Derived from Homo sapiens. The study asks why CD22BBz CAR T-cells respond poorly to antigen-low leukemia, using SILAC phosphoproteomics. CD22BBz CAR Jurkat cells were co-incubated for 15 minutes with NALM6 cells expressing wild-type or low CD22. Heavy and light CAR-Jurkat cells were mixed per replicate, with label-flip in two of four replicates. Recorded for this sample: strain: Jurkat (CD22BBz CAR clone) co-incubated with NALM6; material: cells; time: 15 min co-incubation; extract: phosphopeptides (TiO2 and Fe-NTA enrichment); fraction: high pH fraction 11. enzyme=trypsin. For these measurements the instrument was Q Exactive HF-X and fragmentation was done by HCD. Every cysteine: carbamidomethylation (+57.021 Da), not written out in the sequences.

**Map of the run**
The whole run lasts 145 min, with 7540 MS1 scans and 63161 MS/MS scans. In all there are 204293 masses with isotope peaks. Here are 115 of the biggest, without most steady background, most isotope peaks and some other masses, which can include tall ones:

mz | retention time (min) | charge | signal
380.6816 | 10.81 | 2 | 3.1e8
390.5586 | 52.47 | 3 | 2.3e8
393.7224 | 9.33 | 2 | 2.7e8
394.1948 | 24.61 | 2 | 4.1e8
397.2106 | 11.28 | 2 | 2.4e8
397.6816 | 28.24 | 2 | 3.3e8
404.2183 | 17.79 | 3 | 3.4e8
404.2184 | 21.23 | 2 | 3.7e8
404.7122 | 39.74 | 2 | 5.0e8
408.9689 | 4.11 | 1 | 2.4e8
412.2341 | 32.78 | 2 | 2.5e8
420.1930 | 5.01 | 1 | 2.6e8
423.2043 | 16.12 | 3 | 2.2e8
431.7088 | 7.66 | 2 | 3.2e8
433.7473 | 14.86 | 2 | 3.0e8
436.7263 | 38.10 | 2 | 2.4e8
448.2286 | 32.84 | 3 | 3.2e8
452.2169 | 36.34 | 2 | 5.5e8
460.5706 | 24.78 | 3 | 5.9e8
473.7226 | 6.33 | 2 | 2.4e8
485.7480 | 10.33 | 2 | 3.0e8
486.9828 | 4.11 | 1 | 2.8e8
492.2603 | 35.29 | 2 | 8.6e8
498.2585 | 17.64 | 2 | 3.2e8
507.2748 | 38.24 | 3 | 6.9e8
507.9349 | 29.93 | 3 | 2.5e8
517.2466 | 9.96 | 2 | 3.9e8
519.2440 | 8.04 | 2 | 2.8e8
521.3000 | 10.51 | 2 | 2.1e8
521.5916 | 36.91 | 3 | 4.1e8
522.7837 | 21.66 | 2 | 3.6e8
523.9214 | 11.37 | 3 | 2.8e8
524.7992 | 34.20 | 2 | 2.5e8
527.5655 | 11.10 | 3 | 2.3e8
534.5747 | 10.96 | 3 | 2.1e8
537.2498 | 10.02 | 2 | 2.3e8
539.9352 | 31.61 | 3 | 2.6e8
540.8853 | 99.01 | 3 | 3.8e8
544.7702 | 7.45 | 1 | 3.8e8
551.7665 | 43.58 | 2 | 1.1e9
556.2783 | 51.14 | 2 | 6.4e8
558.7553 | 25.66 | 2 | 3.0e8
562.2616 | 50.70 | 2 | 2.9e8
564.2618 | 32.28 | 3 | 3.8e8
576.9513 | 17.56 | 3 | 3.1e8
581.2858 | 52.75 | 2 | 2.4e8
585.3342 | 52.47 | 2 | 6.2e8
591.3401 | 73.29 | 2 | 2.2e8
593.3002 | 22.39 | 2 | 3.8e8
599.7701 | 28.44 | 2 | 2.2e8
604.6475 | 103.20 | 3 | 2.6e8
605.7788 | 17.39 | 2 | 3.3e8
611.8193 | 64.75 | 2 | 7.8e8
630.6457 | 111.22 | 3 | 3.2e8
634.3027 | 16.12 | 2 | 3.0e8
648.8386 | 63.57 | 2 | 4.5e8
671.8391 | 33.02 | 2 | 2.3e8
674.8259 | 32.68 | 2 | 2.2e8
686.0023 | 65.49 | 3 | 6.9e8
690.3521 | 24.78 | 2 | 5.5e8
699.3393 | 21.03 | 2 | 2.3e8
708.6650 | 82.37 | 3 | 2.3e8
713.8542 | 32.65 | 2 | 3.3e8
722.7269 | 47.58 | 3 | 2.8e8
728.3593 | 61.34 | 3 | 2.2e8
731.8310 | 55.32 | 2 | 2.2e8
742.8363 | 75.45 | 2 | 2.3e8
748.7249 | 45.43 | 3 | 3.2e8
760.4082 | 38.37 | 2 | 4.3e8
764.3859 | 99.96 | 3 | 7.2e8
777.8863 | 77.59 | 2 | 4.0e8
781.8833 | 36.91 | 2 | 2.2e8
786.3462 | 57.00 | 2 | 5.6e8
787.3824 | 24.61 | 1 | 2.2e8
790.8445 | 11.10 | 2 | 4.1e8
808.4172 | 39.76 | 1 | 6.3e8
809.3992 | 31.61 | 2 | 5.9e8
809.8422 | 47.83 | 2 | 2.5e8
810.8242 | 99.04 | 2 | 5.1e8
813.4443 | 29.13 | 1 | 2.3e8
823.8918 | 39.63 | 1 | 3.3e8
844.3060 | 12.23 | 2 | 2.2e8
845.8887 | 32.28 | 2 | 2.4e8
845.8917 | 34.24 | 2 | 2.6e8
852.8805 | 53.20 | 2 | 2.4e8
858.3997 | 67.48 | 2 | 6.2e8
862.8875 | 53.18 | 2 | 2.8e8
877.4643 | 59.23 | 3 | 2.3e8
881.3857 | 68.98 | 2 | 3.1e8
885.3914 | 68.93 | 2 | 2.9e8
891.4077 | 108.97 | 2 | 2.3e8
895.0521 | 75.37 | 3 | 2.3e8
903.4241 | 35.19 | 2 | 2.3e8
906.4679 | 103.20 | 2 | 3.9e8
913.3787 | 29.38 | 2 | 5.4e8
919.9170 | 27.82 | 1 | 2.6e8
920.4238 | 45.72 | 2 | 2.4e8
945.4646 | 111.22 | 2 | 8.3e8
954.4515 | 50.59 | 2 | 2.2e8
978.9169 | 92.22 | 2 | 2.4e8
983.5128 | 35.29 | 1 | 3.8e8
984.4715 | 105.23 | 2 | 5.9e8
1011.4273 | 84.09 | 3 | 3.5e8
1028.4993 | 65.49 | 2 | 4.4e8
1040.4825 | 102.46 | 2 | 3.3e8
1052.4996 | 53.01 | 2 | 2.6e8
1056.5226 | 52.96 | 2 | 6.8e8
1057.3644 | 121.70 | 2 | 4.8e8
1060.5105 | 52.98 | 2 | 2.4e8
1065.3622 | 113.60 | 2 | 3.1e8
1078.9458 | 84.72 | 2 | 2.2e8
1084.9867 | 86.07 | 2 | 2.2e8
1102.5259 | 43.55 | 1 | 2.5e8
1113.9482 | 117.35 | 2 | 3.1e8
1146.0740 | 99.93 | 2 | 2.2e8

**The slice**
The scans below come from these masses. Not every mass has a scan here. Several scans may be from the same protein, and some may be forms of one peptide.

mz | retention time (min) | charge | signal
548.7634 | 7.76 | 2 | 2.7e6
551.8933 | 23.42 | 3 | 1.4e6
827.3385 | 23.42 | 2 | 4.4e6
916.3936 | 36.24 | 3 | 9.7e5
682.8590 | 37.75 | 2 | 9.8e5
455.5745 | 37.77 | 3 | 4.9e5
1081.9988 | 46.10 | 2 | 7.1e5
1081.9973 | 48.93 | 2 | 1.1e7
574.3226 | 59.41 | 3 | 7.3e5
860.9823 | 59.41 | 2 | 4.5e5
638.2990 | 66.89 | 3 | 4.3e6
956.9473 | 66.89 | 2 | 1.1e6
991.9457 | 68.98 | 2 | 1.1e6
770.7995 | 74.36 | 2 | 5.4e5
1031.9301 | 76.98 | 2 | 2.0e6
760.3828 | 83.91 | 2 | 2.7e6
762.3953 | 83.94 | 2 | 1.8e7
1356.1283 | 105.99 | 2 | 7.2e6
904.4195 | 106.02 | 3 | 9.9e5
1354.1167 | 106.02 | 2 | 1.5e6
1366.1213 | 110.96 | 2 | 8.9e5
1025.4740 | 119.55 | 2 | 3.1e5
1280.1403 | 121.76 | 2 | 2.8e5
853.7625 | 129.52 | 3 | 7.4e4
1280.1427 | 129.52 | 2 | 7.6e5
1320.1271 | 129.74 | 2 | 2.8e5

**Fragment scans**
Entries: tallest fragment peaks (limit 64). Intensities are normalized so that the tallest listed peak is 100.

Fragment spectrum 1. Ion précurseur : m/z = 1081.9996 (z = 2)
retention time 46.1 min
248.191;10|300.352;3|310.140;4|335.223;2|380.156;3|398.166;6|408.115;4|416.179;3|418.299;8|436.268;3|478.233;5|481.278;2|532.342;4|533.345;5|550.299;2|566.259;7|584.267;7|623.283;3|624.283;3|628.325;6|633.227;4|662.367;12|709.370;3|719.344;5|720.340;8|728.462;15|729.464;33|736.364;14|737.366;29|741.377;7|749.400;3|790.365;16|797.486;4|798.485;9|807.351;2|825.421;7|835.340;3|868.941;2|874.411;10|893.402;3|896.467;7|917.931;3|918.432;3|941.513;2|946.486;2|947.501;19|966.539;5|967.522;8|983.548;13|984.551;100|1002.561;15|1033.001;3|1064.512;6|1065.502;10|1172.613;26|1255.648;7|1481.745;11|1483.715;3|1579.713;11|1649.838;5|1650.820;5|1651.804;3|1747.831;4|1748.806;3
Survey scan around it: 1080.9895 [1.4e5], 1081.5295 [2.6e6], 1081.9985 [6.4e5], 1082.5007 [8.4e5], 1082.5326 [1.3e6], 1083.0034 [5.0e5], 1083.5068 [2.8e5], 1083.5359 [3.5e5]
Interpretation: EGAASPAPET(+79.97)PQPTSPETSPK(+4.03)
Match probability: 0.99
Other possibilities: none close
Ions assigned: 248.191 [y2 +PK(+4.03)], 335.223 [y3 +S], 436.268 [y4 +T], 662.367 [y6 +PE], 749.400 [y7 +S], 947.501 [y9 +PT], 1172.613 [y11 +PQ], 1579.713 [y14 +PET(+79.97)], 790.365 [y14(2+)], 874.411 [y16(2+) +PA], 917.931 [y17(2+) +S], 416.179 [b5], 584.267 [b7 +PA], 1255.648 [y12-98], 628.325 [y12-98(2+)], 1481.745 [y14-98], 741.377 [y14-98(2+)], 1649.838 [y16-98], 825.421 [y16-98(2+)], 868.941 [y17-98(2+)], 398.166 [b5-18], 566.259 [b7-18], 893.402 [b10-98], 1033.001 [prec-98(2+)], 408.115 [PET(+79.97) internal], 633.227 [PET(+79.97)PQ internal], 918.432 [y17(2+) M+1]

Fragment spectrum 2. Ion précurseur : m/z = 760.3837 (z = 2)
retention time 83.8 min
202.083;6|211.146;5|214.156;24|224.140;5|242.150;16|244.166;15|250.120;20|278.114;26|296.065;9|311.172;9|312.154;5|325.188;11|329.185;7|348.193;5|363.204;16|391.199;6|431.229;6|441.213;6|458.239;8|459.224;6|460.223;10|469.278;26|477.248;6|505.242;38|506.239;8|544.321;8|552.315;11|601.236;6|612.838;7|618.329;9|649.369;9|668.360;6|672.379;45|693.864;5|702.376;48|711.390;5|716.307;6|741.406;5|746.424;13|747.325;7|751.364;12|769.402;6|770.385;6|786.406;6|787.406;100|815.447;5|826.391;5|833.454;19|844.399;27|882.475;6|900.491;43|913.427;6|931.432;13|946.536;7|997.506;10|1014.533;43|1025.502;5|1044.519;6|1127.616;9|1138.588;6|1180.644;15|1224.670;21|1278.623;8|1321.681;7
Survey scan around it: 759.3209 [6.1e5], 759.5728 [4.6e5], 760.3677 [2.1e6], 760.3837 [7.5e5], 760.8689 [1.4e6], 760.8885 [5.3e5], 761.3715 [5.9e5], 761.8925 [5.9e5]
Interpretation: QLSFISPPT(+79.97)PQPK
Match probability: 0.99
Other possibilities: none close
Ions assigned: 244.166 [y2 +PK], 469.278 [y4 +PQ], 844.399 [y7 +PPT(+79.97)], 931.432 [y8 +S], 1044.519 [y9 +I], 1278.623 [y11 +SF], 242.150 [b2 +QL], 329.185 [b3 +S], 552.315 [y5-98], 649.369 [y6-98], 325.188 [y6-98(2+)], 746.424 [y7-98], 826.391 [y7-18], 833.454 [y8-98], 913.427 [y8-18], 946.536 [y9-98], 1180.644 [y11-98], 224.140 [b2-18], 311.172 [b3-18], 312.154 [b3-17], 458.239 [b4-18], 459.224 [b4-17], 214.156 [a2], 711.390 [prec-98(2+)], 348.193 [LSF internal]

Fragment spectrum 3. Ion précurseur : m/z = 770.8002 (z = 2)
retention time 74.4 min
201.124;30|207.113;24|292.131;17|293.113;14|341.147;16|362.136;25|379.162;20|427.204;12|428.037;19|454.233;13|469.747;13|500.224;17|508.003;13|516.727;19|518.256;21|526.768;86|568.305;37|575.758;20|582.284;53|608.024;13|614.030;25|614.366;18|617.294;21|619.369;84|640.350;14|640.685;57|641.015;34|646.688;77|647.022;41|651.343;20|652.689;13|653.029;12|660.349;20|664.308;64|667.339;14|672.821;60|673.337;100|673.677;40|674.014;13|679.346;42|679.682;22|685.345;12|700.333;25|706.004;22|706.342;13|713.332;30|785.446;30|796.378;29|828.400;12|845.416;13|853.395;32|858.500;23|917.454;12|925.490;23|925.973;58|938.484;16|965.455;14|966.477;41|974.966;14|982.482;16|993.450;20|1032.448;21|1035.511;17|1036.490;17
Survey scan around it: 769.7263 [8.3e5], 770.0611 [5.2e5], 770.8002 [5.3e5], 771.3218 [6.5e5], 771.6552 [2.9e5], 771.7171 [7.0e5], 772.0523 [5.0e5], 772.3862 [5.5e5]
Interpretation: AYQHGGVT(+79.97)GLS(+79.97)QY
Match probability: 0.90
Other possibilities: none close
Ions assigned: 500.224 [b4], 713.332 [b7 +GGV], 292.131 [y2-18], 293.113 [y2-17], 379.162 [y3-98], 796.378 [b8-98], 853.395 [b9-98], 427.204 [b9-98(2+)], 966.477 [b10-98], 207.113 [a2], 685.345 [a7]

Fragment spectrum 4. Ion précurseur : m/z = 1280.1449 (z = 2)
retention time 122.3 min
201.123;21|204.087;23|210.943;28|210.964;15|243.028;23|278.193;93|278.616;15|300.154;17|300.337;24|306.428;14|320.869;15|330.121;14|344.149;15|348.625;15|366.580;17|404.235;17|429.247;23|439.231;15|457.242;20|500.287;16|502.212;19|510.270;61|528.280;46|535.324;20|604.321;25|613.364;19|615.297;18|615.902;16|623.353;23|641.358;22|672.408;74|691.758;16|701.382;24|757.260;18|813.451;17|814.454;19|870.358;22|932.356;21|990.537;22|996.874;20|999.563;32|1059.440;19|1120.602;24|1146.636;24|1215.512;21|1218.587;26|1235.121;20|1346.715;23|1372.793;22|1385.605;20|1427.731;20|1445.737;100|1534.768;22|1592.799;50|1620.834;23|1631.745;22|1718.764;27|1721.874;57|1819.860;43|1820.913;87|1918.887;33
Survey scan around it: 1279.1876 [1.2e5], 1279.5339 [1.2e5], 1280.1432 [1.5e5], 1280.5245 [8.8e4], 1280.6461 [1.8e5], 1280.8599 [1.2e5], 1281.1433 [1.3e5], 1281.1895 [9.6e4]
Interpretation: GGGTALAIVTSGELDSSVTEVLGS(+79.97)PR(+6.02)
Match probability: 0.90
Other possibilities: none close
Ions assigned: 278.193 [y2 +PR(+6.02)], 502.212 [y4 +GS(+79.97)], 615.297 [y5 +L], 1631.745 [y15], 1718.764 [y16 +S], 1819.860 [y17 +T], 1918.887 [y18 +V], 457.242 [b6], 528.280 [b7 +A], 641.358 [b8 +I], 404.235 [y4-98], 1620.834 [y16-98], 1721.874 [y17-98], 1820.913 [y18-98], 439.231 [b6-18], 510.270 [b7-18], 623.353 [b8-18], 429.247 [a6], 500.287 [a7], 613.364 [a8], 300.154 [GEL internal]

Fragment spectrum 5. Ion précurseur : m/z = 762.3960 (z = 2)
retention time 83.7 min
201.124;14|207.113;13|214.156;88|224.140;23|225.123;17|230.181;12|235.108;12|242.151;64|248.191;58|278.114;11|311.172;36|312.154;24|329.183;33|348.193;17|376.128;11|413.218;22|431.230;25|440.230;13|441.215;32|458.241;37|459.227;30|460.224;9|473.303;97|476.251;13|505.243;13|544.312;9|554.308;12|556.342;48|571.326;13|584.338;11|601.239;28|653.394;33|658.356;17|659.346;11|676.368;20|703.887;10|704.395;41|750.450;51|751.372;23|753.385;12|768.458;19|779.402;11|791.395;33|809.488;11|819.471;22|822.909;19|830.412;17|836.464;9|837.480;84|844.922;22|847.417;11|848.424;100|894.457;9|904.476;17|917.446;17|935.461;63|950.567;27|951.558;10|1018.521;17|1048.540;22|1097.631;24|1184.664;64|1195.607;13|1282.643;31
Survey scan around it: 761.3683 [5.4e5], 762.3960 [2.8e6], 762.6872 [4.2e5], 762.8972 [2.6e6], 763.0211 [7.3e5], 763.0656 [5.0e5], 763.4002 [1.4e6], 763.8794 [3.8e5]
Compared with scan 2, the neutral mass is about 4.02 Da heavier. Shared peaks include scan 2's b2 and b3. Shifted by that mass: scan 2's y2 to 248.191, y4 to 473.303, y7 to 848.424, y8 to 935.461, y9 to 1048.540.
Interpretation: QLSFISPPT(+79.97)PQPK(+4.03)
Match probability: 0.99
Other possibilities: none close
Ions assigned: 248.191 [y2 +PK(+4.03)], 473.303 [y4 +PQ], 751.372 [y6 +PT(+79.97)], 848.424 [y7 +P], 935.461 [y8 +S], 1048.540 [y9 +I], 1195.607 [y10 +F], 1282.643 [y11 +S], 242.151 [b2 +QL], 329.183 [b3 +S], 476.251 [b4 +F], 676.368 [b6 +IS], 230.181 [y2-18], 556.342 [y5-98], 653.394 [y6-98], 750.450 [y7-98], 830.412 [y7-18], 837.480 [y8-98], 917.446 [y8-18], 950.567 [y9-98], 1097.631 [y10-98], 1184.664 [y11-98], 224.140 [b2-18], 225.123 [b2-17], 311.172 [b3-18], 312.154 [b3-17], 458.241 [b4-18], 459.227 [b4-17], 571.326 [b5-18], 658.356 [b6-18], 659.346 [b6-17], 214.156 [a2], 753.385 [prec-18(2+)], 201.124 [LS internal], 207.113 [SF-28 internal], 235.108 [SF internal], 348.193 [LSF internal], 376.128 [PPT(+79.97) internal], 601.239 [PPT(+79.97)PQ internal]

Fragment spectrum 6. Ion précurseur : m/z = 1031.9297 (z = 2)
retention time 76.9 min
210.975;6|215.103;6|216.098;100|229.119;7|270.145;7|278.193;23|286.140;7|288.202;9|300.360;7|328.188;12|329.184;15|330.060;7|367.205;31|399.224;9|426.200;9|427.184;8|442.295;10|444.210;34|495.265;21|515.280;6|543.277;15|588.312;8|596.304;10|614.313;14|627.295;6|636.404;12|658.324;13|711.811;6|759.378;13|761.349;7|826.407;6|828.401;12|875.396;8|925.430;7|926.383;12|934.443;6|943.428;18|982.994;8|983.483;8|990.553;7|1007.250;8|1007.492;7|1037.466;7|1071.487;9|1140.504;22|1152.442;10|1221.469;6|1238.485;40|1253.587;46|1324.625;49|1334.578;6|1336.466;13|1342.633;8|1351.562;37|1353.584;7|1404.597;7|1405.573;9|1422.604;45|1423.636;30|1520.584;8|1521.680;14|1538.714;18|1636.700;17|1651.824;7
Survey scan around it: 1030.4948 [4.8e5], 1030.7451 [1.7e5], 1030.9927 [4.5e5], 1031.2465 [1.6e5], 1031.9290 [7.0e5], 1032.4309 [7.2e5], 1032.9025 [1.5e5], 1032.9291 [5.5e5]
Interpretation: SQIDVALS(+79.97)QDS(+79.97)TYQGER(+6.02)
Match probability: 0.98
Other possibilities: none close
Ions assigned: 367.205 [y3 +GER(+6.02)], 495.265 [y4 +Q], 658.324 [y5 +Y], 759.378 [y6 +T], 926.383 [y7 +S(+79.97)], 1336.466 [y10 +S(+79.97)QD], 1520.584 [y12 +AL], 216.098 [b2 +SQ], 329.184 [b3 +I], 444.210 [b4 +D], 543.277 [b5 +V], 614.313 [b6 +A], 828.401 [y7-98], 943.428 [y8-98], 1071.487 [y9-98], 1152.442 [y9-17], 1238.485 [y10-98], 1351.562 [y11-98], 1422.604 [y12-98], 711.811 [y12-98(2+)], 1521.680 [y13-98], 761.349 [y13-98(2+)], 1636.700 [y14-98], 875.396 [y15-98(2+)], 426.200 [b4-18], 427.184 [b4-17], 596.304 [b6-18], 215.103 [DV internal], 229.119 [ID internal], 286.140 [DVA internal], 328.188 [IDV internal], 399.224 [IDVA internal]

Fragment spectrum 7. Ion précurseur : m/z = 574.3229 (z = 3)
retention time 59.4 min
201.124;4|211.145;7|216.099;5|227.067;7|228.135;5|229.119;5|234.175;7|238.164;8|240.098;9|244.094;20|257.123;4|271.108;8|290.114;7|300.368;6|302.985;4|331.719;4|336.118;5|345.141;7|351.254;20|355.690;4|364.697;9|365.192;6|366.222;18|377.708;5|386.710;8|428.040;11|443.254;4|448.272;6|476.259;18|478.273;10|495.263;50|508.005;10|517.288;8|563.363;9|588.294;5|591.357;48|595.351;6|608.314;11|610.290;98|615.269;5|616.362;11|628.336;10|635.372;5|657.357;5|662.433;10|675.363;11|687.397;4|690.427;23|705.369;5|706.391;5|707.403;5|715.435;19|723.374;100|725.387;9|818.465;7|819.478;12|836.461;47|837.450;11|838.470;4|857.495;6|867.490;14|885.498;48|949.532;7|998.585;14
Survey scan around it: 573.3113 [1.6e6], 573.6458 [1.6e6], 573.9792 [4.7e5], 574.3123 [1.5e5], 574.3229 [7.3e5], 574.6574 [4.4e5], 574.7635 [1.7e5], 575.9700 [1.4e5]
Interpretation: DQTK(+4.03)PTPLILDEQGR(+6.02)
Match probability: 0.99
Other possibilities: none close
Ions assigned: 238.164 [y2 +GR(+6.02)], 366.222 [y3 +Q], 495.263 [y4 +E], 610.290 [y5 +D], 723.374 [y6 +L], 836.461 [y7 +I], 949.532 [y8 +L], 244.094 [b2 +DQ], 345.141 [b3 +T], 675.363 [b6 +K(+4.03)PT], 386.710 [b7(2+) +P], 885.498 [b8 +L], 443.254 [b8(2+)], 998.585 [b9 +I], 705.369 [y6-18], 227.067 [b2-17], 657.357 [b6-18], 377.708 [b7-18(2+)], 867.490 [b8-18], 216.099 [a2], 201.124 [LD-28 internal], 211.145 [PL internal], 229.119 [LD internal], 234.175 [TK(+4.03) internal]

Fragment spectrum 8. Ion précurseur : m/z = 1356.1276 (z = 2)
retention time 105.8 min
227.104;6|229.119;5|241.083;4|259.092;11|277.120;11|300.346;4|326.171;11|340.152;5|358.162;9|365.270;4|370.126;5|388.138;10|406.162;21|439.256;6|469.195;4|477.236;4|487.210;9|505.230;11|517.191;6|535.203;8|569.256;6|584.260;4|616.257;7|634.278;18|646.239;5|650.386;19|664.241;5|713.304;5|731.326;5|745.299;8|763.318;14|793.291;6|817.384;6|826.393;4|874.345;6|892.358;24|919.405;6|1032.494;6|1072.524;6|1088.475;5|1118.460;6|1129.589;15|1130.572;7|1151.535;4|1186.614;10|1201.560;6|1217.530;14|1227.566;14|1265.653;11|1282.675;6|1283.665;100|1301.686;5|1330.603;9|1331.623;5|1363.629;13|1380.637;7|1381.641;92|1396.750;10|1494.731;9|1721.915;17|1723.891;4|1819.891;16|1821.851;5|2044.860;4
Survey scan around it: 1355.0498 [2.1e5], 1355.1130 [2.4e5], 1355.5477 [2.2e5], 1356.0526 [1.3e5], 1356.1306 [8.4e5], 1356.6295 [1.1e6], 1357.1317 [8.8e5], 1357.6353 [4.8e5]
Interpretation: FEEVEEEPEVIPGPPSES(+79.97)PGMLTK(+4.03)
Match probability: 0.98
Other possibilities: none close
Ions assigned: 365.270 [y3 +LTK(+4.03)], 650.386 [y6 +PGM], 817.384 [y7 +S(+79.97)], 1227.566 [y11], 1381.641 [y13 +PG], 1494.731 [y14 +I], 1819.891 [y17 +PEV], 277.120 [b2 +FE], 406.162 [b3 +E], 505.230 [b4 +V], 634.278 [b5 +E], 763.318 [b6 +E], 892.358 [b7 +E], 1118.460 [b9 +PE], 1217.530 [b10 +V], 1330.603 [b11 +I], 1129.589 [y11-98], 1186.614 [y12-98], 1283.665 [y13-98], 1363.629 [y13-18], 1396.750 [y14-98], 1721.915 [y17-98], 616.257 [b5-18], 745.299 [b6-18], 874.345 [b7-18], 477.236 [a4], 227.104 [EP internal], 229.119 [EV internal], 241.083 [EE-18 internal], 259.092 [EE internal], 326.171 [PEV internal], 340.152 [EEV-18 internal], 358.162 [EEV internal], 370.126 [EEE-18 internal], 388.138 [EEE internal], 439.256 [PEVI internal]

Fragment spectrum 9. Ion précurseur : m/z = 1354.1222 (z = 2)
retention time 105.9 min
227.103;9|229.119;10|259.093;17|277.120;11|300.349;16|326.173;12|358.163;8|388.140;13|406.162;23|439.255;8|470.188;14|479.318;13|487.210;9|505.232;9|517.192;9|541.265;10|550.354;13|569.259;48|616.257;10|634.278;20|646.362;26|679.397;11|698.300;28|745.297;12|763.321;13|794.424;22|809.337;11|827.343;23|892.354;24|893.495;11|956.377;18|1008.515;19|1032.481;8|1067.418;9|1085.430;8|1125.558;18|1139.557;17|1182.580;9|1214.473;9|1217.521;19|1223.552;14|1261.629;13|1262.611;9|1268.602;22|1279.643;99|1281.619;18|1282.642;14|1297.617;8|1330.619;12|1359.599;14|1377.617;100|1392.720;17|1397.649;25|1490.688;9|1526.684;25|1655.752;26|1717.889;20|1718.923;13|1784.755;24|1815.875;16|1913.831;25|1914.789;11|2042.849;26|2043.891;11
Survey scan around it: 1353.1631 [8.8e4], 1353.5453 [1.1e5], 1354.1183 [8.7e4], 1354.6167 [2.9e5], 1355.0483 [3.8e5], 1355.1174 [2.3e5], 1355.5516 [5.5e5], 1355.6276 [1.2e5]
Against scan 8, this peptide measures about 4.01 Da lighter. The peaks in common include scan 8's b2, b3, b4, b5, b6, b7, b10 and b11. Shifted by that mass: scan 8's y6 to 646.362, y11 to 1223.552, y13 to 1377.617, y14 to 1490.688, y17 to 1815.875.
Interpretation: FEEVEEEPEVIPGPPSES(+79.97)PGMLTK
Match probability: 0.80
Other possibilities: FEEVEEEPEVIPGPPS(+79.97)ESPGMLTK - 0.10
Ions assigned (best match): 646.362 [y6], 1223.552 [y11], 1377.617 [y13 +PG], 1490.688 [y14 +I], 1815.875 [y17 +PEV], 277.120 [b2 +FE], 406.162 [b3 +E], 505.232 [b4 +V], 634.278 [b5 +E], 763.321 [b6 +E], 892.354 [b7 +E], 1217.521 [b10 +PEV], 1330.619 [b11 +I], 1125.558 [y11-98], 1182.580 [y12-98], 1279.643 [y13-98], 1359.599 [y13-18], 1392.720 [y14-98], 1717.889 [y17-98], 487.210 [b4-18], 616.257 [b5-18], 745.297 [b6-18], 227.103 [EP internal], 229.119 [EV internal], 259.093 [EE internal], 326.173 [PEV internal], 358.163 [EEV internal], 439.255 [PEVI internal]

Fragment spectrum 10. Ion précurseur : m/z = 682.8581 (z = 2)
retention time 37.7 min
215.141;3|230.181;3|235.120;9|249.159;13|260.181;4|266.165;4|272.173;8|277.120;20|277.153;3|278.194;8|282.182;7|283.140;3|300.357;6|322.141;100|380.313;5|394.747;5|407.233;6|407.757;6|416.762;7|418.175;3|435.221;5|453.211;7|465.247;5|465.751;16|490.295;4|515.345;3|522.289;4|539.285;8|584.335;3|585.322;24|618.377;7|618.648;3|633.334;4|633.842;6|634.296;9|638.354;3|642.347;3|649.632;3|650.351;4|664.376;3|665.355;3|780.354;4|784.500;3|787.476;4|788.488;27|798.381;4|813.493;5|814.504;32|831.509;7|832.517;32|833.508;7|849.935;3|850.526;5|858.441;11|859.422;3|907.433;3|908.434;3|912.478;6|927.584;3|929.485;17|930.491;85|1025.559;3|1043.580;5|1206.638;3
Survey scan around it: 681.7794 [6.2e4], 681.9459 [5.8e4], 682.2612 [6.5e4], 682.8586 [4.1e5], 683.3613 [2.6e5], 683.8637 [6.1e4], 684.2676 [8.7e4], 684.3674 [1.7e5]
Interpretation: SAYLPGQTS(+79.97)PK(+4.03)K(+4.03)
Match probability: 0.50
Other possibilities: SAYLPGQT(+79.97)SPK(+4.03)K(+4.03) - 0.05
Ions assigned (best match): 380.313 [y3 +PK(+4.03)K(+4.03)], 930.491 [y8], 465.751 [y8(2+)], 1043.580 [y9 +L], 522.289 [y9(2+)], 1206.638 [y10 +Y], 322.141 [b3 +SAY], 435.221 [b4 +L], 832.517 [y8-98], 912.478 [y8-18], 416.762 [y8-98(2+)], 1025.559 [y9-18], 407.233 [a4], 230.181 [PK(+4.03) internal], 249.159 [YL-28 internal], 277.153 [YL internal], 283.140 [PGQ internal]

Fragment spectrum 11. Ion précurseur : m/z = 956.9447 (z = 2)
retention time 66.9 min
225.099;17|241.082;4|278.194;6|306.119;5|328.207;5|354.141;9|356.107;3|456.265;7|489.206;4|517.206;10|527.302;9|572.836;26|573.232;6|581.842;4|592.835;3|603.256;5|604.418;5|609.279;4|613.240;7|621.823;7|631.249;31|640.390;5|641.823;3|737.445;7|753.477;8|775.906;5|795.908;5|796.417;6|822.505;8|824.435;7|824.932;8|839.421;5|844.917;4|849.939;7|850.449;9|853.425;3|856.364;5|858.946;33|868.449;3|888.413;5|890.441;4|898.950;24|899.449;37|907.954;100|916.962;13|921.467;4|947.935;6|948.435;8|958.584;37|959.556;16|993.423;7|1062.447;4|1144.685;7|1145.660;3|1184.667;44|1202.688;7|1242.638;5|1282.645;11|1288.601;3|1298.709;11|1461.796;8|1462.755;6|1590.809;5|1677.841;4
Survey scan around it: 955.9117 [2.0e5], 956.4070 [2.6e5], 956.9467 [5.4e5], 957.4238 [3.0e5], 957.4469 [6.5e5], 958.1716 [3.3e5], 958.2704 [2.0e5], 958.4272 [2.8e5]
Interpretation: HSEYNPQHS(+79.97)LLAQFR(+6.02)
Match probability: 0.99
Other possibilities: none close
Ions assigned: 328.207 [y2 +FR(+6.02)], 456.265 [y3 +Q], 527.302 [y4 +A], 640.390 [y5 +L], 753.477 [y6 +L], 1282.645 [y10], 641.823 [y10(2+)], 888.413 [y14(2+)], 225.099 [b2 +HS], 354.141 [b3 +E], 517.206 [b4 +Y], 631.249 [b5 +N], 856.364 [b7 +PQ], 993.423 [b8 +H], 822.505 [y7-98], 959.556 [y8-98], 1184.667 [y10-98], 592.835 [y10-98(2+)], 1298.709 [y11-98], 1461.796 [y12-98], 1590.809 [y13-98], 795.908 [y13-98(2+)], 1677.841 [y14-98], 839.421 [y14-98(2+)], 613.240 [b5-18], 1062.447 [b9-98], 1288.601 [b11-98], 603.256 [a5], 907.954 [prec-98(2+)], 947.935 [prec-18(2+)], 948.435 [prec-17(2+)], 796.417 [y13-98(2+) M+1]

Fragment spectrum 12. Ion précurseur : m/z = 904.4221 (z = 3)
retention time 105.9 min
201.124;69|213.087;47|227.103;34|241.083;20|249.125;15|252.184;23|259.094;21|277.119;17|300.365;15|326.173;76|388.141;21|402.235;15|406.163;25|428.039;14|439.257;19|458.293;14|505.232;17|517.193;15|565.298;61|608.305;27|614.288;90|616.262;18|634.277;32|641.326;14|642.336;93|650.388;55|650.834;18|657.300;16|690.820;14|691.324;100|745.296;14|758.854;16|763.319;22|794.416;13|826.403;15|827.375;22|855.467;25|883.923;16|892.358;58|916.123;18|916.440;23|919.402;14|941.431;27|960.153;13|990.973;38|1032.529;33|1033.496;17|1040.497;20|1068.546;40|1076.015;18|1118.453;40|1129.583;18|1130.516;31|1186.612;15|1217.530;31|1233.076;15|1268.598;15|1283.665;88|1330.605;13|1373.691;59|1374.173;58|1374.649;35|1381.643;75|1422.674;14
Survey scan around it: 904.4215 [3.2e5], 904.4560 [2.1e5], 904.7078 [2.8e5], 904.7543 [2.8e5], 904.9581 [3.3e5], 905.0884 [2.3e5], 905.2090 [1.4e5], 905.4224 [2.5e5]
The same neutral mass as scan 8, at another charge and at about the same time. The peaks in common include scan 8's b5, b6, b7, b9, b10, b11, y6 and y13.
Interpretation: FEEVEEEPEVIPGPPSES(+79.97)PGMLTK(+4.03)
Match probability: 0.90
Other possibilities: FEEVEEEPEVIPGPPS(+79.97)ESPGMLTK(+4.03) - 0.10
Ions assigned (best match): 252.184 [y2 +TK(+4.03)], 650.388 [y6], 1130.516 [y10], 614.288 [y11(2+) +P], 1381.643 [y13 +PG], 691.324 [y13(2+)], 277.119 [b2 +FE], 406.163 [b3 +E], 505.232 [b4 +V], 634.277 [b5 +E], 763.319 [b6 +E], 892.358 [b7 +E], 1118.453 [b9 +PE], 1217.530 [b10 +V], 1330.605 [b11 +I], 1032.529 [y10-98], 1129.583 [y11-98], 565.298 [y11-98(2+)], 1186.612 [y12-98], 1283.665 [y13-98], 642.336 [y13-98(2+)], 616.262 [b5-18], 249.125 [a2], 227.103 [EP internal], 241.083 [EE-18 internal], 259.094 [EE internal], 326.173 [PEV internal], 439.257 [PEVI internal]

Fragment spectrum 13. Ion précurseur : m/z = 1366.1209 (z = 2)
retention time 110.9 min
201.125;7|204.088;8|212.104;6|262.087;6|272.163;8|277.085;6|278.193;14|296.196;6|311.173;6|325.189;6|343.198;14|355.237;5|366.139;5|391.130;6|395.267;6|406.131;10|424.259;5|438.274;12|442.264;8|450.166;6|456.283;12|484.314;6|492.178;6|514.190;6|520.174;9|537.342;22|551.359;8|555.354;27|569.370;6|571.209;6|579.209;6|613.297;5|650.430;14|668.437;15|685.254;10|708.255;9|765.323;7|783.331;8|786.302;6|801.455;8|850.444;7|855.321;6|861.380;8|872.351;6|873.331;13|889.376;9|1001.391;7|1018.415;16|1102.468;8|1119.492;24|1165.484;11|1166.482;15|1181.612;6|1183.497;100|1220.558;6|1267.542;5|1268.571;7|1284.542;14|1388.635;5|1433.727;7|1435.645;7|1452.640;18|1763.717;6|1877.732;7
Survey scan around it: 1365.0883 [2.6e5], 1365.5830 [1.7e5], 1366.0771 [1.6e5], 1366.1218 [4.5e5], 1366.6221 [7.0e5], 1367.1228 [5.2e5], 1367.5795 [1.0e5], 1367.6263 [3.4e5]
Interpretation: IVTVAAISQDS(+79.97)NPATPNVSTNM(+15.99)EEF
Match probability: 0.85
Other possibilities: IVTVAAIS(+79.97)QDSNPATPNVSTNM(+15.99)EEF - 0.05
Ions assigned (best match): 571.209 [y4], 685.254 [y5 +N], 786.302 [y6 +T], 873.331 [y7 +S], 1183.497 [y10 +PNV], 1284.542 [y11 +T], 1452.640 [y13 +PA], 484.314 [b5], 555.354 [b6 +A], 668.437 [b7 +I], 855.321 [y7-18], 1165.484 [y10-18], 1166.482 [y10-17], 1388.635 [y13-64], 296.196 [b3-18], 395.267 [b4-18], 537.342 [b6-18], 650.430 [b7-18], 1181.612 [b12-98], 201.125 [VT internal], 212.104 [NP internal], 262.087 [NM(+15.99) internal], 272.163 [TVA internal], 277.085 [M(+15.99)E internal], 311.173 [PNV internal], 343.198 [TVAA internal], 355.237 [VAAI internal], 391.130 [NM(+15.99)E internal], 406.131 [M(+15.99)EE internal], 450.166 [STNM(+15.99) internal], 492.178 [TNM(+15.99)E internal], 520.174 [NM(+15.99)EE internal], 613.297 [PNVSTN internal]

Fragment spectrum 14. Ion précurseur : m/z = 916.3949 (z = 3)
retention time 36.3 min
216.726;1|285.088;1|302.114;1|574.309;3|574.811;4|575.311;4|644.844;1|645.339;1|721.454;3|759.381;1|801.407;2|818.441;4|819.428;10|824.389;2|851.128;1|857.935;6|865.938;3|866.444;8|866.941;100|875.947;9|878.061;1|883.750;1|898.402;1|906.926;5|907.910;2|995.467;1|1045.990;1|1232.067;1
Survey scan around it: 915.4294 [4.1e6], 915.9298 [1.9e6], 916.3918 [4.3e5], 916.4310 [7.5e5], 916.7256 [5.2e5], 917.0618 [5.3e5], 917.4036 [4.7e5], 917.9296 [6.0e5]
Interpretation: WDEQTS(+79.97)NTK(+4.03)GDDDEESDEEAVK(+4.03)K(+4.03)
Match probability: 0.25
Other possibilities: WDEQTSNTK(+4.03)GDDDEES(+79.97)DEEAVK(+4.03)K(+4.03) - 0.25; WDEQTSNT(+79.97)K(+4.03)GDDDEESDEEAVK(+4.03)K(+4.03) - 0.10
Ions assigned (best match): 302.114 [b2 +WD], 995.467 [y18-98(2+)], 1045.990 [y19-98(2+)], 1232.067 [y22-98(2+)]

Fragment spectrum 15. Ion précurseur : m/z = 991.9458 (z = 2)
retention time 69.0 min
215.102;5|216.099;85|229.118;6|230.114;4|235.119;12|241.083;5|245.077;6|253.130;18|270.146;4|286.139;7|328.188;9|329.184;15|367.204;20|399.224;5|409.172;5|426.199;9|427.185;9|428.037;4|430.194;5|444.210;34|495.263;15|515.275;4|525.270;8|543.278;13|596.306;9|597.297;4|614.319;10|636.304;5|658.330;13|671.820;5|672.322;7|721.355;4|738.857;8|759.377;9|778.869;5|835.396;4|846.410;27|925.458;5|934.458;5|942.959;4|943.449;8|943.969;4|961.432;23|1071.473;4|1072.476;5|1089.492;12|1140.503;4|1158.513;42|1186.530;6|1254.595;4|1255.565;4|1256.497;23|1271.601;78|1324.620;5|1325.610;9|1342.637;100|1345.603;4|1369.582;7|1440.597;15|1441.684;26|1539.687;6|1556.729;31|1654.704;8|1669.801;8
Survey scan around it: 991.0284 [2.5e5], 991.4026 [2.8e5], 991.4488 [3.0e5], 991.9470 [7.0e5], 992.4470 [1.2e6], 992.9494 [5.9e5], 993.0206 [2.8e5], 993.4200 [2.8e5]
Relative to scan 6, the neutral mass is about 79.97 Da lighter. The peaks in common include scan 6's b3, b4, b5, b6, y3, y4, y5 and y6. Moved by the same mass: scan 6's y7 to 846.410, y10 to 1256.497, y12 to 1440.597.
Interpretation: SQIDVALS(+79.97)QDSTYQGER(+6.02)
Match probability: 0.99
Other possibilities: none close
Ions assigned: 367.204 [y3 +GER(+6.02)], 495.263 [y4 +Q], 658.330 [y5 +Y], 759.377 [y6 +T], 846.410 [y7 +S], 961.432 [y8 +D], 1089.492 [y9 +Q], 1256.497 [y10 +S(+79.97)], 1369.582 [y11 +L], 1440.597 [y12 +A], 1539.687 [y13 +V], 1654.704 [y14 +D], 216.099 [b2 +SQ], 329.184 [b3 +I], 444.210 [b4 +D], 543.278 [b5 +V], 614.319 [b6 +A], 1071.473 [y9-18], 1072.476 [y9-17], 1158.513 [y10-98], 1271.601 [y11-98], 636.304 [y11-98(2+)], 1342.637 [y12-98], 671.820 [y12-98(2+)], 1441.684 [y13-98], 721.355 [y13-98(2+)], 1556.729 [y14-98], 778.869 [y14-98(2+)], 1669.801 [y15-98], 835.396 [y15-98(2+)], 426.199 [b4-18], 427.185 [b4-17], 525.270 [b5-18], 596.306 [b6-18], 597.297 [b6-17], 942.959 [prec-98(2+)], 215.102 [DV internal], 229.118 [ID internal], 286.139 [DVA internal], 328.188 [IDV internal], 399.224 [IDVA internal], 672.322 [y12-98(2+) M+1]

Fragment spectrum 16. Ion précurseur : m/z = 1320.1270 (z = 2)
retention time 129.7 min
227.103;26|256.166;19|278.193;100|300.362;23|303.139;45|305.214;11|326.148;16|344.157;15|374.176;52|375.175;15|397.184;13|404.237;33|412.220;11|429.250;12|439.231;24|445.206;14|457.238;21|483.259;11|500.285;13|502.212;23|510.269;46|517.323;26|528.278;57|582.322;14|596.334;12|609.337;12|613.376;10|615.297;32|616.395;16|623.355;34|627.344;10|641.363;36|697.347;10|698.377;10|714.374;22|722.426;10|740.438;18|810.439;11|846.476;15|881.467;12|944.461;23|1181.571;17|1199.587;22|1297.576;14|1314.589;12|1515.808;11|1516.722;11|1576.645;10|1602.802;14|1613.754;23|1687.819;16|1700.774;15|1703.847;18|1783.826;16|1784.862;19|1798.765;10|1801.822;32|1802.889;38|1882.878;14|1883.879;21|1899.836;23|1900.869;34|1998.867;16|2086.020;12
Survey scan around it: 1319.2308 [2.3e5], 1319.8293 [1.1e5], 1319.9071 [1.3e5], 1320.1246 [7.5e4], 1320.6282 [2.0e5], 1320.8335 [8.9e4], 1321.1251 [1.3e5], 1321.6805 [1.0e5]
Against scan 4, the neutral mass is about 79.96 Da heavier. Shared peaks include that scan's b6, b7, b8, y2, y4 and y5. Moved by the same mass: scan 4's y16 to 1798.765, y17 to 1899.836, y18 to 1998.867.
Interpretation: GGGTALAIVTSGELDS(+79.97)SVTEVLGS(+79.97)PR(+6.02)
Match probability: 0.65
Other possibilities: GGGTALAIVTSGELDSS(+79.97)VTEVLGS(+79.97)PR(+6.02) - 0.35
Ions assigned (best match): 278.193 [y2 +PR(+6.02)], 502.212 [y4 +GS(+79.97)], 615.297 [y5 +L], 714.374 [y6 +V], 944.461 [y8 +TE], 1297.576 [y11 +S(+79.97)SV], 1798.765 [y16], 1899.836 [y17 +T], 1998.867 [y18 +V], 344.157 [b5], 457.238 [b6 +L], 528.278 [b7 +A], 641.363 [b8 +I], 740.438 [b9 +V], 404.237 [y4-98], 517.323 [y5-98], 616.395 [y6-98], 697.347 [y6-17], 846.476 [y8-98], 1199.587 [y11-98], 1314.589 [y12-98], 1613.754 [y15-98], 1700.774 [y16-98], 1801.822 [y17-98], 1900.869 [y18-98], 326.148 [b5-18], 439.231 [b6-18], 510.269 [b7-18], 623.355 [b8-18], 722.426 [b9-18], 429.250 [a6], 500.285 [a7], 256.166 [ALA internal]

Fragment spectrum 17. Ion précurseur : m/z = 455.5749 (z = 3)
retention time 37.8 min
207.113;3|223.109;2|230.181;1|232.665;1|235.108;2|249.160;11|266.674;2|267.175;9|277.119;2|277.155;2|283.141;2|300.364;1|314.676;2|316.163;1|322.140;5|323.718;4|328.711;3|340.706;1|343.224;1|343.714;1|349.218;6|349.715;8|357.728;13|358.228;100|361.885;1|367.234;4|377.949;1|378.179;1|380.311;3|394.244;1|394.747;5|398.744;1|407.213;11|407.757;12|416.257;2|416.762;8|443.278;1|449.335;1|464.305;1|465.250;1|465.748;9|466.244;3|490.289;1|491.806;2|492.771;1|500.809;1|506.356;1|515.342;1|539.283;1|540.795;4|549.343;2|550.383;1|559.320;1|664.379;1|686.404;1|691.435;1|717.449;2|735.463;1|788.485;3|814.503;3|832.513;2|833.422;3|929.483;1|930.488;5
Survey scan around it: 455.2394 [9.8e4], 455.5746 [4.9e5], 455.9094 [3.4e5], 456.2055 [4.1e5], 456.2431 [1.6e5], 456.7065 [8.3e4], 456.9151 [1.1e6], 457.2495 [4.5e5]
Interpretation: SAYLPGQTS(+79.97)PK(+4.03)K(+4.03)
Match probability: 0.75
Other possibilities: SAYLPGQT(+79.97)SPK(+4.03)K(+4.03) - 0.05
Ions assigned (best match): 380.311 [y3 +PK(+4.03)K(+4.03)], 930.488 [y8], 465.748 [y8(2+)], 322.140 [b3 +SAY], 449.335 [y4-98], 550.383 [y5-98], 735.463 [y7-98], 832.513 [y8-98], 416.762 [y8-98(2+)]

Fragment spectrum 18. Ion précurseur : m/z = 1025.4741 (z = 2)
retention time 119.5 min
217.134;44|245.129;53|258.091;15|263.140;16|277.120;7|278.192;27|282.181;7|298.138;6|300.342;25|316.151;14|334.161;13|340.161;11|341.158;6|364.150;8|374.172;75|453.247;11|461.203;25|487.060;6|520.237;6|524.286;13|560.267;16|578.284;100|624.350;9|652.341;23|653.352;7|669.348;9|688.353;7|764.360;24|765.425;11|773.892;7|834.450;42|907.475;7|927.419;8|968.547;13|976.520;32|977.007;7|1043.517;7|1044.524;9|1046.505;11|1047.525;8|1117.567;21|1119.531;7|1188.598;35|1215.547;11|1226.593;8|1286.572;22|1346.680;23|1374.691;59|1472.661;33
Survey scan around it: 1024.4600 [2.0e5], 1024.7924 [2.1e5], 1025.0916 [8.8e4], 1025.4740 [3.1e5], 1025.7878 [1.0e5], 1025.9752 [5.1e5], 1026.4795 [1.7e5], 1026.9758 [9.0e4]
Interpretation: TTHLAGALS(+79.97)PGEAWPFESV
Match probability: 0.99
Other possibilities: none close
Ions assigned: 334.161 [y3 +ESV], 578.284 [y5 +PF], 764.360 [y6 +W], 340.161 [b3 +TTH], 453.247 [b4 +L], 524.286 [b5 +A], 652.341 [b7 +GA], 765.425 [b8 +L], 1215.547 [b12], 1286.572 [b13 +A], 1472.661 [b14 +W], 316.151 [y3-18], 560.267 [y5-18], 834.450 [b9-98], 1117.567 [b12-98], 1188.598 [b13-98], 1374.691 [b14-98], 624.350 [a7], 217.134 [PF-28 internal], 245.129 [PF internal], 277.120 [FE internal], 364.150 [FES internal], 374.172 [PFE internal], 461.203 [PFES internal]

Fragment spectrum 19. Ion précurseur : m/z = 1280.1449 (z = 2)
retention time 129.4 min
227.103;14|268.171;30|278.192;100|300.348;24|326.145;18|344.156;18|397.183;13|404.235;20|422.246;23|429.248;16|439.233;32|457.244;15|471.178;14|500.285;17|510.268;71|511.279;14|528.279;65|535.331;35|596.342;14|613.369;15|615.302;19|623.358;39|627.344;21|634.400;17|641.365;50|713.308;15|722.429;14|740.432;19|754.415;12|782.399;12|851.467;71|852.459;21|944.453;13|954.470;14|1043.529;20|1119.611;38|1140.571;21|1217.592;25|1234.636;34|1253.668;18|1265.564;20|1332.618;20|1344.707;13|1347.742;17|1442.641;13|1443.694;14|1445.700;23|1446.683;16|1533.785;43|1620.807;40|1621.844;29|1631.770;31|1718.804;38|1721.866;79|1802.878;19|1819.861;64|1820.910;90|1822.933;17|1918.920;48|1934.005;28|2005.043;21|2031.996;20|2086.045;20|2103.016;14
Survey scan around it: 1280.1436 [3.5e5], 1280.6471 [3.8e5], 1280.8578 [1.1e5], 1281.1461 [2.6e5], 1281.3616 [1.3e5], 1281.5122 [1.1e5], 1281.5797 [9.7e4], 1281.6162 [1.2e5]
The same precursor as scan 4, but 7 min later. A modification may sit on another residue here, which would move the fragments between the two sites. Recurring here: scan 4's b6, b7, b8, y2, y15, y17 and y18.
Interpretation: GGGTALAIVTSGELDSSVT(+79.97)EVLGSPR(+6.02)
Match probability: 0.90
Other possibilities: GGGTALAIVTSGELDSSVTEVLGS(+79.97)PR(+6.02) - 0.05
Ions assigned (best match): 278.192 [y2 +PR(+6.02)], 422.246 [y4 +GS], 535.331 [y5 +L], 634.400 [y6 +V], 944.453 [y8 +T(+79.97)E], 1043.529 [y9 +V], 1217.592 [y11 +SS], 1332.618 [y12 +D], 1445.700 [y13 +L], 1631.770 [y15 +GE], 1718.804 [y16 +S], 1819.861 [y17 +T], 1918.920 [y18 +V], 2031.996 [y19 +I], 2103.016 [y20 +A], 344.156 [b5], 457.244 [b6 +L], 528.279 [b7 +A], 641.365 [b8 +I], 740.432 [b9 +V], 404.235 [y4-18], 1119.611 [y11-98], 1234.636 [y12-98], 1347.742 [y13-98], 1533.785 [y15-98], 1620.807 [y16-98], 1721.866 [y17-98], 1934.005 [y19-98], 2005.043 [y20-98], 326.145 [b5-18], 439.233 [b6-18], 510.268 [b7-18], 623.358 [b8-18], 722.429 [b9-18], 429.248 [a6], 500.285 [a7], 613.369 [a8]

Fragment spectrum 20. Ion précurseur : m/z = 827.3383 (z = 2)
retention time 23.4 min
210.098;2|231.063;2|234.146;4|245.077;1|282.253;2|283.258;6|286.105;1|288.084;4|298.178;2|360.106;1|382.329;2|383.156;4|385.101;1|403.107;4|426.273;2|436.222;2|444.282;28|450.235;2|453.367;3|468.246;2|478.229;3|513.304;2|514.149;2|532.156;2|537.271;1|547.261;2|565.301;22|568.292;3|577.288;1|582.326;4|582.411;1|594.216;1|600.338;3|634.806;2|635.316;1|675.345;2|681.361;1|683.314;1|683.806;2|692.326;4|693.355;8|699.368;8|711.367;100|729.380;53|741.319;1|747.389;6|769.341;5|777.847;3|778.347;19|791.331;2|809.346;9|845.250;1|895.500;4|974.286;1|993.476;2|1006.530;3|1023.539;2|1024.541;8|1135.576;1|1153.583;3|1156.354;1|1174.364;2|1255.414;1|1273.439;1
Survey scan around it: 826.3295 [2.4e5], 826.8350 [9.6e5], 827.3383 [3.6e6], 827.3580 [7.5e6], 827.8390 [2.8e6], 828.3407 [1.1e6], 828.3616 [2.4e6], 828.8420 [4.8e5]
Interpretation: GDDDEES(+79.97)DEEAVK(+4.03)K(+4.03)
Match probability: 0.99
Other possibilities: none close
Ions assigned: 283.258 [y2 +K(+4.03)K(+4.03)], 382.329 [y3 +V], 453.367 [y4 +A], 582.411 [y5 +E], 993.476 [y8 +S(+79.97)DE], 683.806 [y11(2+) +DEE], 741.319 [y12(2+) +D], 288.084 [b3 +GDD], 403.107 [b4 +D], 532.156 [b5 +E], 895.500 [y8-98], 1024.541 [y9-98], 1153.583 [y10-98], 577.288 [y10-98(2+)], 634.806 [y11-98(2+)], 692.326 [y12-98(2+)], 385.101 [b4-18], 514.149 [b5-18], 845.250 [b8-98], 974.286 [b9-98], 1174.364 [b11-98], 1273.439 [b12-98], 778.347 [prec-98(2+)]

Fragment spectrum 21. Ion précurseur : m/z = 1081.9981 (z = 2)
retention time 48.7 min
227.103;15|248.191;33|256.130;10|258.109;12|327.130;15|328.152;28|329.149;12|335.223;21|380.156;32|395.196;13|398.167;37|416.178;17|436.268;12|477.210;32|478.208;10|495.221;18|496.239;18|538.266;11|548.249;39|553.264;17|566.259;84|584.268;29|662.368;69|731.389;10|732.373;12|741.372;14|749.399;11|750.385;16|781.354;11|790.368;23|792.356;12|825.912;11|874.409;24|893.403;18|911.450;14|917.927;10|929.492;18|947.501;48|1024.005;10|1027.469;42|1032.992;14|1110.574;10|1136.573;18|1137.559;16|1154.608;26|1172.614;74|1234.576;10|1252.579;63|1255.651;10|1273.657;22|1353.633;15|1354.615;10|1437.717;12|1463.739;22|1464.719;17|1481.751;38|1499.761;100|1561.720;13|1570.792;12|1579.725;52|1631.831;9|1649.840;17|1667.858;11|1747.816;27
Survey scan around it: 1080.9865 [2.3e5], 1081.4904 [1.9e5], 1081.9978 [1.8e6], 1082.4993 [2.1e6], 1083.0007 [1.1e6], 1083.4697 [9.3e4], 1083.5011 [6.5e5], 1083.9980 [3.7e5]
The same precursor as scan 1, but 3 min later. A modification may sit on another residue here, which would move the fragments between the two sites. Shared peaks include scan 1's y2, y3, y4, y6, y14, y14(2+), y16(2+) and y17(2+).
Interpretation: EGAASPAPETPQPTS(+79.97)PETSPK(+4.03)
Match probability: 0.55
Other possibilities: EGAASPAPETPQPT(+79.97)SPETSPK(+4.03) - 0.25; EGAASPAPET(+79.97)PQPTSPETSPK(+4.03) - 0.15
Ions assigned (best match): 248.191 [y2 +PK(+4.03)], 335.223 [y3 +S], 436.268 [y4 +T], 662.368 [y6 +PE], 1027.469 [y9 +PTS(+79.97)], 1252.579 [y11 +PQ], 1353.633 [y12 +T], 1579.725 [y14 +PE], 790.368 [y14(2+)], 1747.816 [y16 +PA], 874.409 [y16(2+)], 917.927 [y17(2+) +S], 258.109 [b3 +EGA], 329.149 [b4 +A], 416.178 [b5 +S], 584.268 [b7 +PA], 731.389 [y7-98], 929.492 [y9-98], 1154.608 [y11-98], 1234.576 [y11-18], 1255.651 [y12-98], 1481.751 [y14-98], 1561.720 [y14-18], 741.372 [y14-98(2+)], 781.354 [y14-18(2+)], 1649.840 [y16-98], 398.167 [b5-18], 495.221 [b6-18], 566.259 [b7-18], 792.356 [b9-18], 893.403 [b10-18], 227.103 [PE internal], 256.130 [ASP internal], 328.152 [PET internal], 395.196 [PAPE internal], 496.239 [PAPET internal], 553.264 [PETPQ internal]

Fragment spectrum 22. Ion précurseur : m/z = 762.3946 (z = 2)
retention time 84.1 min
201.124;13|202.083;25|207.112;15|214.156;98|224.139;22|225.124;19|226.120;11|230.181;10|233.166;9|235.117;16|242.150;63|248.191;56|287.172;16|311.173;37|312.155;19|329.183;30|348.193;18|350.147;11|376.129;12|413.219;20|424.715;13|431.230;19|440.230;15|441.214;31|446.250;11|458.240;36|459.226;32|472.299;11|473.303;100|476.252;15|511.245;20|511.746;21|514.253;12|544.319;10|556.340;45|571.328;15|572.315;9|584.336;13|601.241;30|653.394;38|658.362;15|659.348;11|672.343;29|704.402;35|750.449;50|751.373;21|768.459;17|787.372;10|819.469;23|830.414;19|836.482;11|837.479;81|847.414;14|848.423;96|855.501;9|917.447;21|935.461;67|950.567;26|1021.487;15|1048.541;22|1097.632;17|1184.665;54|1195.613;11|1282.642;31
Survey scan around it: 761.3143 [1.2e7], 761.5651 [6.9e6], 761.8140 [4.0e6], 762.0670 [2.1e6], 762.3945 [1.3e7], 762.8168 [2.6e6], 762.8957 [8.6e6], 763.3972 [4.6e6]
Same precursor as scan 5 and at about the same time. Recurring here: scan 5's y2, y4, y6, y7, y8, y9, y10 and y11.
Interpretation: QLSFISPPT(+79.97)PQPK(+4.03)
Match probability: 0.99
Other possibilities: none close
Ions assigned: 248.191 [y2 +PK(+4.03)], 473.303 [y4 +PQ], 751.373 [y6 +PT(+79.97)], 848.423 [y7 +P], 424.715 [y7(2+)], 935.461 [y8 +S], 1048.541 [y9 +I], 1195.613 [y10 +F], 1282.642 [y11 +S], 242.150 [b2 +QL], 329.183 [b3 +S], 476.252 [b4 +F], 230.181 [y2-18], 556.340 [y5-98], 653.394 [y6-98], 750.449 [y7-98], 830.414 [y7-18], 837.479 [y8-98], 917.447 [y8-18], 950.567 [y9-98], 1097.632 [y10-98], 1184.665 [y11-98], 224.139 [b2-18], 225.124 [b2-17], 311.173 [b3-18], 312.155 [b3-17], 458.240 [b4-18], 459.226 [b4-17], 571.328 [b5-18], 572.315 [b5-17], 658.362 [b6-18], 659.348 [b6-17], 214.156 [a2], 201.124 [LS internal], 226.120 [PQ internal], 348.193 [LSF internal], 376.129 [PPT(+79.97) internal], 601.241 [PPT(+79.97)PQ internal]

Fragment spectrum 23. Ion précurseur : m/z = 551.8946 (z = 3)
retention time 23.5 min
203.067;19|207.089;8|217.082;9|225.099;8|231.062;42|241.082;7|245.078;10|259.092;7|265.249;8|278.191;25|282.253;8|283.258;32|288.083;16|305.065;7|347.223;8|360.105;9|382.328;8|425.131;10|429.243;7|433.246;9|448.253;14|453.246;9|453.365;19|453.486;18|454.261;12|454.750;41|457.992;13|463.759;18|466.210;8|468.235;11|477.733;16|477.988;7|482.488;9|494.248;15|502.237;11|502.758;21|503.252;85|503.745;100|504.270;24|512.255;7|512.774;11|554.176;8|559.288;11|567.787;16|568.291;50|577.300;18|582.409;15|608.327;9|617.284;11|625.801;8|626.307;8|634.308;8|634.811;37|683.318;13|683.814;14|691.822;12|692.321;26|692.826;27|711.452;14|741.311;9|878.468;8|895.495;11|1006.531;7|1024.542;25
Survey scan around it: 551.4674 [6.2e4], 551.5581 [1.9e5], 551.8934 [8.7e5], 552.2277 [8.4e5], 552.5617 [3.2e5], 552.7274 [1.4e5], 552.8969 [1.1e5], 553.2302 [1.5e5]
Same neutral mass as scan 20, at another charge and at about the same time. Shared peaks include that scan's b3, y2, y3, y4, y5 and y12(2+).
Interpretation: GDDDEES(+79.97)DEEAVK(+4.03)K(+4.03)
Match probability: 0.99
Other possibilities: none close
Ions assigned: 283.258 [y2 +K(+4.03)K(+4.03)], 382.328 [y3 +V], 453.365 [y4 +A], 582.409 [y5 +E], 711.452 [y6 +E], 741.311 [y12(2+)], 288.083 [b3 +GDD], 265.249 [y2-18], 347.223 [y6-18(2+)], 895.495 [y8-98], 448.253 [y8-98(2+)], 1024.542 [y9-98], 512.774 [y9-98(2+)], 577.300 [y10-98(2+)], 617.284 [y10-18(2+)], 634.811 [y11-98(2+)], 692.321 [y12-98(2+)], 360.105 [DDE internal], 692.826 [y12-98(2+) M+1]

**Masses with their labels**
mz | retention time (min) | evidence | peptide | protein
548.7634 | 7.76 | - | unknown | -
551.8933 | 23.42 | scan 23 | GDDDEES(+79.97)DEEAVK(+4.03)K(+4.03) | PRPF3
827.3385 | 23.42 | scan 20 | GDDDEES(+79.97)DEEAVK(+4.03)K(+4.03) | PRPF3
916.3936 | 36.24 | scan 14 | WDEQTS(+79.97)NTK(+4.03)GDDDEESDEEAVK(+4.03)K(+4.03) (only a guess) | PRPF3, if the peptide is right
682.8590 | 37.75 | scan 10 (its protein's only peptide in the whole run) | SAYLPGQTS(+79.97)PK(+4.03)K(+4.03) (uncertain) | BTBD7, if the peptide is right (rests on one peptide)
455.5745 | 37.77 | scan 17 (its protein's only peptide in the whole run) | SAYLPGQTS(+79.97)PK(+4.03)K(+4.03) (uncertain) | BTBD7, if the peptide is right (rests on one peptide)
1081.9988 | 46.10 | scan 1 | EGAASPAPET(+79.97)PQPTSPETSPK(+4.03) | CCDC9
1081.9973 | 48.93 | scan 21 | EGAASPAPETPQPTS(+79.97)PETSPK(+4.03) (site uncertain) | CCDC9
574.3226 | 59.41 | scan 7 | DQTK(+4.03)PTPLILDEQGR(+6.02) | PRPF3
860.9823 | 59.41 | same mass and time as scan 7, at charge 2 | DQTK(+4.03)PTPLILDEQGR(+6.02) | PRPF3
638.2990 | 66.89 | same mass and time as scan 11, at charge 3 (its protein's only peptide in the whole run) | HSEYNPQHS(+79.97)LLAQFR(+6.02) | SMAD1 (rests on one peptide)
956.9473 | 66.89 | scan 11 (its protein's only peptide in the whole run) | HSEYNPQHS(+79.97)LLAQFR(+6.02) | SMAD1 (rests on one peptide)
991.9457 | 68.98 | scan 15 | SQIDVALS(+79.97)QDSTYQGER(+6.02) | UPF1
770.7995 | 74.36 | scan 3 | AYQHGGVT(+79.97)GLS(+79.97)QY | UPF1
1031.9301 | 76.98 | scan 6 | SQIDVALS(+79.97)QDS(+79.97)TYQGER(+6.02) | UPF1
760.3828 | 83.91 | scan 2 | QLSFISPPT(+79.97)PQPK | PRPF3
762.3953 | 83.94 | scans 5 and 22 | QLSFISPPT(+79.97)PQPK(+4.03) | PRPF3
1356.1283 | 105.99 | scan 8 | FEEVEEEPEVIPGPPSES(+79.97)PGMLTK(+4.03) | PRPF3
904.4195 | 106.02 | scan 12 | FEEVEEEPEVIPGPPSES(+79.97)PGMLTK(+4.03) (site uncertain) | PRPF3
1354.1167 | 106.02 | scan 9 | FEEVEEEPEVIPGPPSES(+79.97)PGMLTK (site uncertain) | PRPF3
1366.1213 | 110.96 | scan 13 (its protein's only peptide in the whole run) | IVTVAAISQDS(+79.97)NPATPNVSTNM(+15.99)EEF (site uncertain) | SP4 (rests on one peptide)
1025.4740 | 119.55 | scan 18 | TTHLAGALS(+79.97)PGEAWPFESV | CCDC9
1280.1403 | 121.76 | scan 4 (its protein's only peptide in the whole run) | GGGTALAIVTSGELDSSVTEVLGS(+79.97)PR(+6.02) | SP4 (rests on one peptide)
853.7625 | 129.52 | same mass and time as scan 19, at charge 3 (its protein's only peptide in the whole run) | GGGTALAIVTSGELDSSVT(+79.97)EVLGSPR(+6.02) (site uncertain) | SP4 (rests on one peptide)
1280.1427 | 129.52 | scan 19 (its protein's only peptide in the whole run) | GGGTALAIVTSGELDSSVT(+79.97)EVLGSPR(+6.02) (site uncertain) | SP4 (rests on one peptide)
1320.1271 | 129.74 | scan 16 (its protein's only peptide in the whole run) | GGGTALAIVTSGELDS(+79.97)SVTEVLGS(+79.97)PR(+6.02) (site uncertain) | SP4 (rests on one peptide)

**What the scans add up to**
- Scans 1, 18 and 21: 2 peptides of Coiled-coil domain-containing protein 9 (CCDC9, Q9Y3X0). These scans cover residues 372-392 and 513-531 of its 531 residues.
- Scans 2, 5, 7, 8, 9, 12, 20, 22 and 23: 4 peptides of U4/U6 small nuclear ribonucleoprotein Prp3 (PRPF3, O43395). These scans cover residues 116-139, 159-171, 249-263 and 613-626 of its 683 residues. Scan 14 may belong here too.
- Scans 3, 6 and 15: 2 peptides of Regulator of nonsense transcripts 1 (UPF1, Q92900). These scans cover residues 1100-1129 of its 1129 residues.
- Scans 4, 13, 16 and 19: 2 peptides of Transcription factor Sp4 (SP4, Q02446). These scans cover residues 734-784 of its 784 residues.